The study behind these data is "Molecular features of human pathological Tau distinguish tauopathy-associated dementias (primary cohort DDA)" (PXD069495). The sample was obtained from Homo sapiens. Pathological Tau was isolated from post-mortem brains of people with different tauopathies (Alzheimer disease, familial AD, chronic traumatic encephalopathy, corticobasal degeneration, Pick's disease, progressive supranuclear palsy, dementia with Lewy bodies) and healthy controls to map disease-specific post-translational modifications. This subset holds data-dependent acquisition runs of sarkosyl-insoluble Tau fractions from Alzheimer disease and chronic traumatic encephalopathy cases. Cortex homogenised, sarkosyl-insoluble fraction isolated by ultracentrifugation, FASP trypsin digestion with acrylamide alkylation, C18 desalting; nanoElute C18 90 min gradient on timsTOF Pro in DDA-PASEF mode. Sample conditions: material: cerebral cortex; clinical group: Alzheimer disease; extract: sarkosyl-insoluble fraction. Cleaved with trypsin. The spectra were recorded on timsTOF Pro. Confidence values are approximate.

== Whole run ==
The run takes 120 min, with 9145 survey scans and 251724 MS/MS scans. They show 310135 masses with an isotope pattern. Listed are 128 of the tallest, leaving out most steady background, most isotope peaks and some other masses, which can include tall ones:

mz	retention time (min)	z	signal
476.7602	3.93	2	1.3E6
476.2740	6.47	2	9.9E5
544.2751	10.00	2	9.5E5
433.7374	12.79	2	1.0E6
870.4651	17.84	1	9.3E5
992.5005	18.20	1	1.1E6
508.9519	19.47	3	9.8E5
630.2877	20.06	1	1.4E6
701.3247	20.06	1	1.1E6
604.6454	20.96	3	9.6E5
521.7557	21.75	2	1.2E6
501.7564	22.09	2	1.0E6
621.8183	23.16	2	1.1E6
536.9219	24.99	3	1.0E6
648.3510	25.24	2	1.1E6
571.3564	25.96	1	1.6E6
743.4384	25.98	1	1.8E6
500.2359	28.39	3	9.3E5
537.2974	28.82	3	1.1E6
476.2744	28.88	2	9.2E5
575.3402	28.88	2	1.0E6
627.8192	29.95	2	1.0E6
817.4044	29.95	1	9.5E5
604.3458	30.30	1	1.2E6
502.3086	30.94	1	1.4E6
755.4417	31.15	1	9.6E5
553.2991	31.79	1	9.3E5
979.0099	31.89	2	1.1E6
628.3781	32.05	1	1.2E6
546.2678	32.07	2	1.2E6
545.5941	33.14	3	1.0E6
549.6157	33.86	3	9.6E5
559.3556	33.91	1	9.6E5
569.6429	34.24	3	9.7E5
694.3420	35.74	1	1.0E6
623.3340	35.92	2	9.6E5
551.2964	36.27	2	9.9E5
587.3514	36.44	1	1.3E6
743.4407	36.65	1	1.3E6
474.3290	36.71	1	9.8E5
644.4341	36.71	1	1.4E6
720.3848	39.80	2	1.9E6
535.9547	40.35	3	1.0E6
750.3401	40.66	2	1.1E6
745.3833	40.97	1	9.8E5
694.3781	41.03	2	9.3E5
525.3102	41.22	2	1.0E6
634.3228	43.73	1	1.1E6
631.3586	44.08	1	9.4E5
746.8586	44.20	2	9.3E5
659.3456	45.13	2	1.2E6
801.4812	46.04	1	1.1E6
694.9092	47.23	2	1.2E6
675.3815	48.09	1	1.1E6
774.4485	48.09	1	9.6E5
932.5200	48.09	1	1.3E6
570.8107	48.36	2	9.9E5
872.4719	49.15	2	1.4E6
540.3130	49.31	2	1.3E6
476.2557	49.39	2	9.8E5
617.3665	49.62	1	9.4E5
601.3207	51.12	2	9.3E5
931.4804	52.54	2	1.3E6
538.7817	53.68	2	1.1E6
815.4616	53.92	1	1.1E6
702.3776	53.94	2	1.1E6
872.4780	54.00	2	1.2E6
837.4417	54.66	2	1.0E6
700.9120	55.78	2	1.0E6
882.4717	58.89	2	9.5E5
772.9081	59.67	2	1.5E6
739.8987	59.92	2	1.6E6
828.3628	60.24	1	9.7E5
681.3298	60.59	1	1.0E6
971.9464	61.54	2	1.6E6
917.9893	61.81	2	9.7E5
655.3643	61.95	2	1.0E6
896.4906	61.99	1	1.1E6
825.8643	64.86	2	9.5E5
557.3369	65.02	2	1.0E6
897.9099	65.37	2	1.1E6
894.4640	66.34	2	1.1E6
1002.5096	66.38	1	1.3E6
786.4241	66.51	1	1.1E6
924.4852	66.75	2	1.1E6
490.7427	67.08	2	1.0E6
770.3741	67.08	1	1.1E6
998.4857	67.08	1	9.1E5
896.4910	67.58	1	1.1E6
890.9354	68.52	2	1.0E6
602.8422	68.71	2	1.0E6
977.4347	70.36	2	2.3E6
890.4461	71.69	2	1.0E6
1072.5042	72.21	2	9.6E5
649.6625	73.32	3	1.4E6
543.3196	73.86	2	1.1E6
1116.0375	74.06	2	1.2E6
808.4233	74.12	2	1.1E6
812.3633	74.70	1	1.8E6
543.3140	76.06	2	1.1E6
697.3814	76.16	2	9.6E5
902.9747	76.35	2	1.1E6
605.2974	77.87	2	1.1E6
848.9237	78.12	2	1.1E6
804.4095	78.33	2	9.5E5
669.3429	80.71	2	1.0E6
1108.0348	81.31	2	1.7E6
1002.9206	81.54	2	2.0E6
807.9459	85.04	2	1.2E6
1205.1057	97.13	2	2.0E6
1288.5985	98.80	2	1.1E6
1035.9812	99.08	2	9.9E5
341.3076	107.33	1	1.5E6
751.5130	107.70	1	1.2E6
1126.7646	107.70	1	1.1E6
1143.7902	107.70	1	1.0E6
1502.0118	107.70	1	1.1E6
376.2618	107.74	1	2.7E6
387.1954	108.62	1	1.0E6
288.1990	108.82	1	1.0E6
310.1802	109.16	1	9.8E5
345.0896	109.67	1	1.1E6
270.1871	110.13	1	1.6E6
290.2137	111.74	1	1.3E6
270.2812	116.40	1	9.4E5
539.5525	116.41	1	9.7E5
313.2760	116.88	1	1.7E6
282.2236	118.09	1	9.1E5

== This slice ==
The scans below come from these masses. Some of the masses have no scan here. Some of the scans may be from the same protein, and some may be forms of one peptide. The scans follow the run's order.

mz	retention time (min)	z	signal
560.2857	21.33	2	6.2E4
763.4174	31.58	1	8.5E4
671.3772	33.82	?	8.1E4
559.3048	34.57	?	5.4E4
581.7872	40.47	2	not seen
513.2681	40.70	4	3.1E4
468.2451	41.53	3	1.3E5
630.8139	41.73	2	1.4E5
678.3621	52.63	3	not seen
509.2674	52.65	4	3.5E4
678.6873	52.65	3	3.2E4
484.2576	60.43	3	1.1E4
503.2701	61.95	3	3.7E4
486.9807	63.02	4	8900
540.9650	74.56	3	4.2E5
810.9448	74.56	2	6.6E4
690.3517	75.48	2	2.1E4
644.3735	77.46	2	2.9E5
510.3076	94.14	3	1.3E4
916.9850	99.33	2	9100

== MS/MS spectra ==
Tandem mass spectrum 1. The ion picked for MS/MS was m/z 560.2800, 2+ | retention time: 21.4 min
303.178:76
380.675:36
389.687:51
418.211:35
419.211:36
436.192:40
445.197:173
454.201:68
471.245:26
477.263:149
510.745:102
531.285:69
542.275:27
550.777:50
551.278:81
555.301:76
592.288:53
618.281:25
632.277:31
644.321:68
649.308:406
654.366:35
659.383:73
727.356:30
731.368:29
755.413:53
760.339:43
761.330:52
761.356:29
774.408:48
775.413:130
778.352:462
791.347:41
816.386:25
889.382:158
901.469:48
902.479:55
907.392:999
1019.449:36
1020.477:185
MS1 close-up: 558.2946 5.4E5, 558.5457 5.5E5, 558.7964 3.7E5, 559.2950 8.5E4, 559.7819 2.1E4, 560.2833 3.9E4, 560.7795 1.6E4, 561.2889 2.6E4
Proposed sequence: VIEEGDC[Propionamide]KR
Conf.: 0.99
Next best: none close
Ions assigned: 380.675 y6-H2O(2+) | 445.197 y7-H2O(2+) | 454.201 y7(2+) | 471.245 b4 | 477.263 y3 | 510.745 y8(2+) | 592.288 y4 | 632.277 y5-NH3 | 649.308 y5 | 760.339 y6-H2O | 761.330 y6-NH3 | 778.352 y6 | 889.382 y7-H2O | 907.392 y7 | 1020.477 y8

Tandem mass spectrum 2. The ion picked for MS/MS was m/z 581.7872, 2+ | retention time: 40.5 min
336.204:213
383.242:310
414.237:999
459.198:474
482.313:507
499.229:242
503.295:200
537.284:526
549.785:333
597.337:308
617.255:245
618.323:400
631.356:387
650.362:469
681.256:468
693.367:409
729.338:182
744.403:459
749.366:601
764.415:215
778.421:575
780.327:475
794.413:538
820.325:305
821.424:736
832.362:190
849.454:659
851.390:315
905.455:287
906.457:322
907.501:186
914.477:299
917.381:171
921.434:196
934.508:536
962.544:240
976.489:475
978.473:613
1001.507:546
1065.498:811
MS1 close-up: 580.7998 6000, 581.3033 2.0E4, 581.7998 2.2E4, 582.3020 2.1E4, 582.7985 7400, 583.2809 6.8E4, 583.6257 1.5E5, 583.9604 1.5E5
Proposed sequence: PSSM[Oxidation]FDVHVK
Conf.: 0.99
Next best: none close
Ions assigned: 336.204 VHV internal | 383.242 y3 | 459.198 b8(2+) | 482.313 y4 | 499.229 FDVH internal | 549.785 parent-CH4SO(2+) | 597.337 y5 | 617.255 b6-CH4SO | 681.256 b6 | 744.403 y6 | 780.327 b7 | 914.477 y8-CH4SO | 917.381 b8 | 978.473 y8 | 1001.507 y9-CH4SO | 1065.498 y9

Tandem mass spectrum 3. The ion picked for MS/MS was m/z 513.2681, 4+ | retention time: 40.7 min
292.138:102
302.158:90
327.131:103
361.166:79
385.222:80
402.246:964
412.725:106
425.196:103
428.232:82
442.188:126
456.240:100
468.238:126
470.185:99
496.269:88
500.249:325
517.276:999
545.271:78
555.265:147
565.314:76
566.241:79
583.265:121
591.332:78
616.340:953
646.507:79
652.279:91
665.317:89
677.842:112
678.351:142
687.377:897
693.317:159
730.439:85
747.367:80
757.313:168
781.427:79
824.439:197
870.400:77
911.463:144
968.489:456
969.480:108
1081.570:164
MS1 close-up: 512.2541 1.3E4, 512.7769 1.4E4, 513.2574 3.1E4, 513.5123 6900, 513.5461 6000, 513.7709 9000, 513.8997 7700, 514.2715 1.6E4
Proposed sequence: INM[Oxidation]AHLC[Propionamide]VIGSHAVN[Deamidated]GVAR
Conf.: 0.95
Next best: none close
Ions assigned: 292.138 b5(2+) | 385.222 y4-NH3 | 402.246 y4 | 412.725 y8(2+) | 425.196 HLC[Propionamide] internal | 456.240 y9(2+) | 470.185 NM[Oxidation]AH internal | 500.249 y5-NH3 | 517.276 y5 | 566.241 b5-NH3 | 583.265 b5 | 616.340 y6 | 677.842 y13(2+) | 678.351 b6-H2O | 687.377 y7 | 824.439 y8 | 870.400 b7 | 911.463 y9 | 968.489 y10 | 969.480 b8 | 1081.570 y11

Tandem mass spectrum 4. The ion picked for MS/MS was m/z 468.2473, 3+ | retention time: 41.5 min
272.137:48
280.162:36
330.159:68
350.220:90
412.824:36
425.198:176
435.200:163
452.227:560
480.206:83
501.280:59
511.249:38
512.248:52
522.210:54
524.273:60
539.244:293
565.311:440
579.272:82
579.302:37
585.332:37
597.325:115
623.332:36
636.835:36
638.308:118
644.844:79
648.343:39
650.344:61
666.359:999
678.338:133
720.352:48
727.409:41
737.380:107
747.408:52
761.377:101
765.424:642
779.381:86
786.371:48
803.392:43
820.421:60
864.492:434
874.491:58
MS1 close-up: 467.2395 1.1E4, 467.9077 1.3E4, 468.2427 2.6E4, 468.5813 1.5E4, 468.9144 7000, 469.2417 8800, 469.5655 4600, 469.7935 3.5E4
Proposed sequence: NC[Propionamide]LHVVTLYNR
Conf.: 0.99
Next best: none close
Ions assigned: 272.137 y2-NH3 | 350.220 LHV internal | 425.198 C[Propionamide]LH internal | 435.200 y3-NH3 | 452.227 y3 | 501.280 y8(2+) | 511.249 a4 | 522.210 b4-NH3 | 539.244 b4 | 565.311 y4 | 638.308 b5 | 644.844 y10(2+) | 648.343 y5-H2O | 666.359 y5 | 720.352 b6-NH3 | 737.380 b6 | 747.408 y6-H2O | 765.424 y6 | 820.421 b7-H2O | 864.492 y7

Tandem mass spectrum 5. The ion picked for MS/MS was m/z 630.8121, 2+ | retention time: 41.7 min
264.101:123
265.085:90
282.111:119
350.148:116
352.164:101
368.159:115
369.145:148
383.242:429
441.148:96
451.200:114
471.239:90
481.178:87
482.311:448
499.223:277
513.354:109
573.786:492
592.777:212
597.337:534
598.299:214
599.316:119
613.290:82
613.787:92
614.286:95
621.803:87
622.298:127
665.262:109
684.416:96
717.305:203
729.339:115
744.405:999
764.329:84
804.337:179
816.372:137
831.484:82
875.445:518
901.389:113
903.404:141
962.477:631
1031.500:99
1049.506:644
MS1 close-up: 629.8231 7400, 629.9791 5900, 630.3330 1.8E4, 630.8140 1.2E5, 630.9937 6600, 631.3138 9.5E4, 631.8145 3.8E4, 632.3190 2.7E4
Against scan 2, this peptide measures about 98.05 Da heavier. The peaks in common include scan 2's y3, y4, y5 and y6.
Proposed sequence: NPSSMFDVHVK
Conf.: 0.99
Next best: none close
Ions assigned: 282.111 b3-NH3 | 352.164 DVH internal | 368.159 b4-H2O | 369.145 b4-NH3 | 383.242 y3 | 481.178 SMFD internal | 482.311 y4 | 573.786 y10(2+) | 597.337 y5 | 621.803 parent-H2O(2+) | 622.298 parent-NH3(2+) | 665.262 PSSMFD internal | 744.405 y6 | 875.445 y7 | 962.477 y8 | 1031.500 y9-H2O | 1049.506 y9

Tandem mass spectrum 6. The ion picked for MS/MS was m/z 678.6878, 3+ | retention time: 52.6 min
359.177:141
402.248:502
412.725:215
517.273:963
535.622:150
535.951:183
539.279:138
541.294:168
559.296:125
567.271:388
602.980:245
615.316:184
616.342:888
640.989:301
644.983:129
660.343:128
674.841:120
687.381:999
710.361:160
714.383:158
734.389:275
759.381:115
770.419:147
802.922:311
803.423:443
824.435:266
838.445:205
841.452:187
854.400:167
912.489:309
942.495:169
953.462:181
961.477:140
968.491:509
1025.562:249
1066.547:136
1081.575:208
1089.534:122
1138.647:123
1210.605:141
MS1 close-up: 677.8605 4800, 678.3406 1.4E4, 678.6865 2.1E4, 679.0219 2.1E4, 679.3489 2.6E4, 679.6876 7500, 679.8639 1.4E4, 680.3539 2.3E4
Against scan 3, the neutral mass is about 16.00 Da lighter. Recurring here: scan 3's y4, y5, y6, y7, y8, y8(2+), y10 and y11. Shifted by that mass: scan 3's b5 to 567.271, b7 to 854.400, b8 to 953.462.
Proposed sequence: INMAHLC[Propionamide]VIGSHAVN[Deamidated]GVAR
Conf.: 0.99
Next best: none close
Ions assigned: 359.177 b3 | 402.248 y4 | 412.725 y8(2+) | 517.273 y5 | 539.279 a5 | 541.294 y11(2+) | 559.296 y16(3+) | 567.271 b5 | 602.980 y17(3+) | 616.342 y6 | 640.989 y18(3+) | 687.381 y7 | 734.389 y14(2+) | 759.381 b14(2+) | 802.922 y15(2+) | 803.423 y15(2+) iso1 | 824.435 y8 | 838.445 y16(2+) | 854.400 b7 | 953.462 b8 | 968.491 y10 | 1066.547 b9 | 1081.575 y11 | 1210.605 b11

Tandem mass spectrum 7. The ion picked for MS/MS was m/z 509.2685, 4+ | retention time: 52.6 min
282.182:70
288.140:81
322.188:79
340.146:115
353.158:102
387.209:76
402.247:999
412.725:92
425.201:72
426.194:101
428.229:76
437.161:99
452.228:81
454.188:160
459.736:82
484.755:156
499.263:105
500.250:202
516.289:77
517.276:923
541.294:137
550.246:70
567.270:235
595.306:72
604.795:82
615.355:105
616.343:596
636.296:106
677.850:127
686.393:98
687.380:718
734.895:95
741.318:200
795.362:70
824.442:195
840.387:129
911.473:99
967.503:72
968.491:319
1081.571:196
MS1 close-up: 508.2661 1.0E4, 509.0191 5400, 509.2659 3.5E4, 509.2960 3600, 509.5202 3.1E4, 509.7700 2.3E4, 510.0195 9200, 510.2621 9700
Same neutral mass as scan 6, in a different charge state and at about the same time. Recurring here: that scan's y5, y6, y7, y8, y8(2+), y10, y11 and y11(2+).
Proposed sequence: INMAHLC[Propionamide]VIGSHAVN[Deamidated]GVAR
Conf.: 0.99
Next best: none close
Ions assigned: 288.140 LC[Propionamide] internal | 322.188 AHL internal | 340.146 MAH internal | 353.158 GSHA internal | 387.209 LC[Propionamide]V internal | 402.247 y4 | 412.725 y8(2+) | 425.201 HLC[Propionamide] internal | 452.228 y13(3+) | 454.188 NMAH internal | 484.755 y10(2+) | 500.250 y5-NH3 | 517.276 y5 | 541.294 y11(2+) | 550.246 b5-NH3 | 567.270 b5 | 616.343 y6 | 677.850 y13(2+) | 687.380 y7 | 824.442 y8 | 911.473 y9 | 968.491 y10 | 1081.571 y11

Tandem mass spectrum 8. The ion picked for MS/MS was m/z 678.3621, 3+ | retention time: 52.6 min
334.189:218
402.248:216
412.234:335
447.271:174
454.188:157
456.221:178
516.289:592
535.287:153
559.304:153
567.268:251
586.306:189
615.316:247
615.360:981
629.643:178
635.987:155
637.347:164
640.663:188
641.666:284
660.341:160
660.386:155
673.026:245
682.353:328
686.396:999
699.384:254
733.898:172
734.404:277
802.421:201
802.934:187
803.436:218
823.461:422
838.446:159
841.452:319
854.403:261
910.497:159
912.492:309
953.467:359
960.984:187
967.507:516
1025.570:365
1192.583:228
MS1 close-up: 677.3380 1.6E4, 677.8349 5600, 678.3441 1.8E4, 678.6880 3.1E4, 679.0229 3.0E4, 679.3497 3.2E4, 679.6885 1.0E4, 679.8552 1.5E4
Relative to scan 6, this peptide measures about 0.98 Da lighter. Shared peaks include scan 6's b5, b7, b8 and y4. Shifted by that mass, divided by the ion's charge: scan 6's y5 to 516.289, y6 to 615.360, y7 to 686.396, y8 to 823.461, y8(2+) to 412.234.
Proposed sequence: INMAHLC[Propionamide]VIGSHAVNGVAR
Conf.: 0.99
Next best: none close
Ions assigned: 402.248 y4 | 412.234 y8(2+) | 454.188 NMAH internal | 516.289 y5 | 567.268 b5 | 615.360 y6 | 640.663 y18(3+) | 686.396 y7 | 733.898 y14(2+) | 734.404 y14(2+) iso1 | 802.421 y15(2+) | 823.461 y8 | 854.403 b7 | 910.497 y9 | 953.467 b8 | 967.507 y10 | 1192.583 b11-H2O

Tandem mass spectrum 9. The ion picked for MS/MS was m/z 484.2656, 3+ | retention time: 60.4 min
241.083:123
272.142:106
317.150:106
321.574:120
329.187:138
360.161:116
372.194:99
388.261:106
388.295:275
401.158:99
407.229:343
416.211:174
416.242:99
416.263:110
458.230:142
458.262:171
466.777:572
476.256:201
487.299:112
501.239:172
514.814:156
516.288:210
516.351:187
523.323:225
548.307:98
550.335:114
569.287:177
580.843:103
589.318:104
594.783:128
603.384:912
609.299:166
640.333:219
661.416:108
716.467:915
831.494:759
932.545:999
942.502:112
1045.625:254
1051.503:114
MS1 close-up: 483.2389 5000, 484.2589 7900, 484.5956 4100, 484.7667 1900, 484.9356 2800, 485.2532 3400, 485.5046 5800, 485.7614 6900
Proposed sequence: EEFLTDLSQLKK
Conf.: 0.99
Next best: none close
Ions assigned: 241.083 b2-H2O | 388.295 y3 | 458.262 y8-NH3(2+) | 466.777 y8(2+) | 501.239 b4-H2O | 516.351 y4 | 523.323 y9(2+) | 603.384 y5 | 716.467 y6 | 831.494 y7 | 932.545 y8 | 1045.625 y9

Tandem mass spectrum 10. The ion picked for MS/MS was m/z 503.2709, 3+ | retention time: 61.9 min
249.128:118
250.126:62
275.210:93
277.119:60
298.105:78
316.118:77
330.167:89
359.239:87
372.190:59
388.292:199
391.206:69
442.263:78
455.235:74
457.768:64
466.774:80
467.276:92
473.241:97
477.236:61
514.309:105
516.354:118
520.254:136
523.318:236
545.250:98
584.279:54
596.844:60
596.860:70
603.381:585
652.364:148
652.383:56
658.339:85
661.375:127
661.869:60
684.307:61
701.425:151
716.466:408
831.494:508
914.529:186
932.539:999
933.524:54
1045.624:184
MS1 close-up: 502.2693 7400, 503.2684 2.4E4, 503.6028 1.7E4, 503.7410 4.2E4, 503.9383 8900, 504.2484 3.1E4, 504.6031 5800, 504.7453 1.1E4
Compared with scan 9, this peptide measures about 57.02 Da heavier. Shared peaks include scan 9's y4, y5, y6, y7, y8, y8(2+), y9 and y9(2+).
Proposed sequence: GEEFLTDLSQLKK
Conf.: 0.99
Next best: none close
Ions assigned: 275.210 y2 | 277.119 EF internal | 298.105 b3-H2O | 316.118 b3 | 330.167 LTD internal | 388.292 y3 | 442.263 LSQL internal | 457.768 y8-H2O(2+) | 466.774 y8(2+) | 467.276 y8(2+) iso1 | 477.236 FLTD internal | 514.309 y9-H2O(2+) | 516.354 y4 | 523.318 y9(2+) | 596.844 y10(2+) | 603.381 y5 | 652.364 y11-H2O(2+) | 661.375 y11(2+) | 716.466 y6 | 831.494 y7 | 914.529 y8-H2O | 932.539 y8 | 1045.624 y9

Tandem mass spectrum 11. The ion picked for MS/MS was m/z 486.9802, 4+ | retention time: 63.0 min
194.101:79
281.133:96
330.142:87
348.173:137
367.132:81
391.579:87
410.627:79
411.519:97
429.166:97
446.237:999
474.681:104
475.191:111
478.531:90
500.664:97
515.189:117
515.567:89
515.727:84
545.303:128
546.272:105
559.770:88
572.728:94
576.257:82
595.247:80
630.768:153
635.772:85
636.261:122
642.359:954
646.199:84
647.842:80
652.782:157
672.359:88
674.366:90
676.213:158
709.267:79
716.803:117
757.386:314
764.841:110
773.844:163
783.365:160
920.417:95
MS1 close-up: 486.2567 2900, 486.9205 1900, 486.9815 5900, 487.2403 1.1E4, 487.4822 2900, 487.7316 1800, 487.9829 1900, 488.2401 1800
Proposed sequence: LVTSIGDVVNHDPVVGDR with an iron(III) ion in place of three protons (+52.911 Da); the site is not settled
Conf.: 0.40
Next best: anything else (0.60)
Ions assigned: 330.142 y3-NH3 | 446.237 y4 | 515.567 y14(3+) | 545.303 y5 | 642.359 y6 | 757.386 y7

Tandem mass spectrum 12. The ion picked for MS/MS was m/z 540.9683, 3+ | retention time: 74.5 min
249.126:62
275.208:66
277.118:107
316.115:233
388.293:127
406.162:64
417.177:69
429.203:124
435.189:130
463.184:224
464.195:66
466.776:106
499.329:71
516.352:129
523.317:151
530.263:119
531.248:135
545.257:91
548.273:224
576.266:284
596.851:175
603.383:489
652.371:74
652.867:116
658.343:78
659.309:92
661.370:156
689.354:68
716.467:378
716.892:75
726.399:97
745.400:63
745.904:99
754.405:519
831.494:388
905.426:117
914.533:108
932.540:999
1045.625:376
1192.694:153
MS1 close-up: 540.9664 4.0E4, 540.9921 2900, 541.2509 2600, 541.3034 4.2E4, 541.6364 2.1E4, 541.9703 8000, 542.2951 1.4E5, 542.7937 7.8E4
Relative to scan 10, this peptide measures about 113.09 Da heavier. Recurring here: scan 10's y6, y7, y8, y8(2+), y9, y9(2+), y10(2+) and y11(2+). Shifted by that mass: that scan's b3 to 429.203 (b4 here).
Proposed sequence: IGEEFLTDLSQLKK
Conf.: 0.99
Next best: none close
Ions assigned: 275.208 y2 | 277.118 EF internal | 316.115 GEE internal | 388.293 y3 | 406.162 EEF internal | 429.203 b4 | 463.184 GEEF internal | 466.776 y8(2+) | 499.329 y4-NH3 | 516.352 y4 | 523.317 y9(2+) | 548.273 a5 | 576.266 b5 | 596.851 y10(2+) | 603.383 y5 | 652.371 y11-H2O(2+) | 652.867 y11-H2O(2+) iso1 | 661.370 y11(2+) | 689.354 b6 | 716.467 y6 | 716.892 y12-H2O(2+) | 745.400 y13-H2O(2+) | 745.904 y13-H2O(2+) iso1 | 754.405 y13(2+) | 831.494 y7 | 905.426 b8 | 914.533 y8-H2O | 932.540 y8 | 1045.625 y9 | 1192.694 y10

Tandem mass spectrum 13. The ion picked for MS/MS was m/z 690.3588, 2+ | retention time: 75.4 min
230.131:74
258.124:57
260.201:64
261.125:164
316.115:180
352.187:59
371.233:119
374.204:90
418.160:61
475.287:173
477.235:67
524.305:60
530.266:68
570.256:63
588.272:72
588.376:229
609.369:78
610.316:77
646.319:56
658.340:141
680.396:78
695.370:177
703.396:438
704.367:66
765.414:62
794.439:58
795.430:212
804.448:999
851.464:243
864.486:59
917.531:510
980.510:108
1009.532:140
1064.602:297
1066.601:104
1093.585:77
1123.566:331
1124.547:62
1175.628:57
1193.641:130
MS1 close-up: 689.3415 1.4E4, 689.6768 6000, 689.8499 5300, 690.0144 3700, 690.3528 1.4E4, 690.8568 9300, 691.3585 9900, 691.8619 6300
Relative to scan 10, this peptide measures about 128.09 Da lighter. Recurring here: that scan's b3. Shifted by that mass: scan 10's y3 to 260.201 (y2 here), y5 to 475.287 (y4 here), y6 to 588.376 (y5 here), y7 to 703.396 (y6 here), y8 to 804.448 (y7 here).
Proposed sequence: GEEFLTDLSQLK
Conf.: 0.99
Next best: none close
Ions assigned: 260.201 y2 | 316.115 b3 | 371.233 y3-NH3 | 475.287 y4 | 477.235 FLTD internal | 588.376 y5 | 703.396 y6 | 804.448 y7 | 917.531 y8 | 1064.602 y9 | 1175.628 y10-H2O | 1193.641 y10

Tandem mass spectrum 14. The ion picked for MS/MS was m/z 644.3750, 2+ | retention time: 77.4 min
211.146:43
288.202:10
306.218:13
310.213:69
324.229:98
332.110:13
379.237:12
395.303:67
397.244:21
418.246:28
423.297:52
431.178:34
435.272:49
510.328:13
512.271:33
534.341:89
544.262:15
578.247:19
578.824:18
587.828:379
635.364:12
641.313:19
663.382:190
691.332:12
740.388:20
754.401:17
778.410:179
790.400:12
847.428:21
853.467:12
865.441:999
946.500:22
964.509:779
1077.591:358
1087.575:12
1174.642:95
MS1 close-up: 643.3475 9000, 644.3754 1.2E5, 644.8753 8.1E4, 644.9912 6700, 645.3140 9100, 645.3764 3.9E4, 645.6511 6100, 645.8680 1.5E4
Proposed sequence: LPLVSDEVFIR
Conf.: 0.99
Next best: none close
Ions assigned: 211.146 b2 | 288.202 y2 | 306.218 b3-H2O | 310.213 PLV internal | 324.229 b3 | 332.110 SDE internal | 395.303 a4 | 397.244 PLVS internal | 418.246 y3-NH3 | 423.297 b4 | 431.178 VSDE internal | 435.272 y3 | 510.328 b5 | 512.271 PLVSD internal | 534.341 y4 | 578.824 y10-H2O(2+) | 587.828 y10(2+) | 635.364 parent-H2O(2+) | 641.313 PLVSDE internal | 663.382 y5 | 754.401 b7 | 778.410 y6 | 847.428 y7-H2O | 853.467 b8 | 865.441 y7 | 946.500 y8-H2O | 964.509 y8 | 1077.591 y9 | 1174.642 y10

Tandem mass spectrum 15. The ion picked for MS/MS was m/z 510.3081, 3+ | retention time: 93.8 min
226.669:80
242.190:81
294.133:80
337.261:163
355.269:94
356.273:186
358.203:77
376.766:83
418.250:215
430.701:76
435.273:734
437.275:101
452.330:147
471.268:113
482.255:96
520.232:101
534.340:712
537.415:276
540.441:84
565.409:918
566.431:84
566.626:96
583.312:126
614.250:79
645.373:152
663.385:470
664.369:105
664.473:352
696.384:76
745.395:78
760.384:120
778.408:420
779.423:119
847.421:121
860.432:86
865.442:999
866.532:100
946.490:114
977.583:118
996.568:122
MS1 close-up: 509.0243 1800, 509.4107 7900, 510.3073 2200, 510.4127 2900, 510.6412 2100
Compared with scan 14, this peptide measures about 241.17 Da heavier. Shared peaks include scan 14's y3, y4, y5, y6 and y7. Moved by the same mass: scan 14's b3 to 565.409 (b5 here), b4 to 664.473 (b6 here).
Proposed sequence: KLLPLVSDEVFIR
Conf.: 0.99
Next best: none close
Ions assigned: 226.669 b4(2+) | 242.190 b2 | 337.261 b3-H2O | 355.269 b3 | 418.250 y3-NH3 | 435.273 y3 | 452.330 b4 | 534.340 y4 | 537.415 a5 | 565.409 b5 | 645.373 y5-H2O | 663.385 y5 | 664.473 b6 | 760.384 y6-H2O | 778.408 y6 | 847.421 y7-H2O | 865.442 y7 | 866.532 b8 | 946.490 y8-H2O | 977.583 b9-H2O

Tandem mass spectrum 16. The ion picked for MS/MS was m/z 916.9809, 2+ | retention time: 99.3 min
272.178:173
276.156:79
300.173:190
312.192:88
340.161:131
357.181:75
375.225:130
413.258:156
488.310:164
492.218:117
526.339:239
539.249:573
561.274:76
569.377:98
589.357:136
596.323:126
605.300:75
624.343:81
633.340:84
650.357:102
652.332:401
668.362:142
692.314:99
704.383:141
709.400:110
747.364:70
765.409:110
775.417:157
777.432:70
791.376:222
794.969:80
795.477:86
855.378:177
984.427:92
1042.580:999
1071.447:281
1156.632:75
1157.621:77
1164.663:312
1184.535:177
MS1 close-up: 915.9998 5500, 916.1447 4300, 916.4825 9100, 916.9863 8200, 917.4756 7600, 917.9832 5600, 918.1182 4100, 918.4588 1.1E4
Proposed sequence: WLLLC[Trioxidation]NPGLADTIVEK
Conf.: 0.90
Next best: none close
Ions assigned: 272.178 a2 | 276.156 y2 | 300.173 b2 | 375.225 y3 | 413.258 b3 | 488.310 y4 | 526.339 b4 | 589.357 y5 | 704.383 y6 | 775.417 y7 | 791.376 b6 | 1042.580 y10 | 1156.632 y11

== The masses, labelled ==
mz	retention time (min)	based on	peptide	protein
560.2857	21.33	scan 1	VIEEGDC[Propionamide]KR	PYGB
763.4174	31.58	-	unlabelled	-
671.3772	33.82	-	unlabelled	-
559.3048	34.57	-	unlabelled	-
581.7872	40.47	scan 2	PSSM[Oxidation]FDVHVK	PYGB
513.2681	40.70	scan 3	INM[Oxidation]AHLC[Propionamide]VIGSHAVN[Deamidated]GVAR	PYGB
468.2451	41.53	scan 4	NC[Propionamide]LHVVTLYNR	PYGB
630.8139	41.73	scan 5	NPSSMFDVHVK	PYGB
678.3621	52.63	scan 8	INMAHLC[Propionamide]VIGSHAVNGVAR	PYGB
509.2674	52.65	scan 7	INMAHLC[Propionamide]VIGSHAVN[Deamidated]GVAR	PYGB
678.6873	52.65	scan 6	INMAHLC[Propionamide]VIGSHAVN[Deamidated]GVAR	PYGB
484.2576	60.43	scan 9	EEFLTDLSQLKK	PYGB
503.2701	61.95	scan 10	GEEFLTDLSQLKK	PYGB
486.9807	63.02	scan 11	LVTSIGDVVNHDPVVGDR, carrying an iron(III) ion in place of three protons (+52.911 Da) at an undetermined site (only a guess)	PYGB, if the peptide is right
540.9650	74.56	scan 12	IGEEFLTDLSQLKK	PYGB
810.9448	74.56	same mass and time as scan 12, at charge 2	IGEEFLTDLSQLKK	PYGB
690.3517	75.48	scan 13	GEEFLTDLSQLK	PYGB
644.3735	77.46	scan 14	LPLVSDEVFIR	PYGB
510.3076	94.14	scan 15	KLLPLVSDEVFIR	PYGB
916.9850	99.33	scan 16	WLLLC[Trioxidation]NPGLADTIVEK	PYGB

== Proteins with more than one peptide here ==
- Scans 1, 2, 3, 4, 5, 6, 7, 8, 9, 10, 12, 13, 14, 15 and 16: 12 peptides of Glycogen phosphorylase, brain form (PYGB, P11216). These scans cover residues 431-458, 492-533, 559-569 and 580-590 of its 843 residues. Scan 11 may belong here too.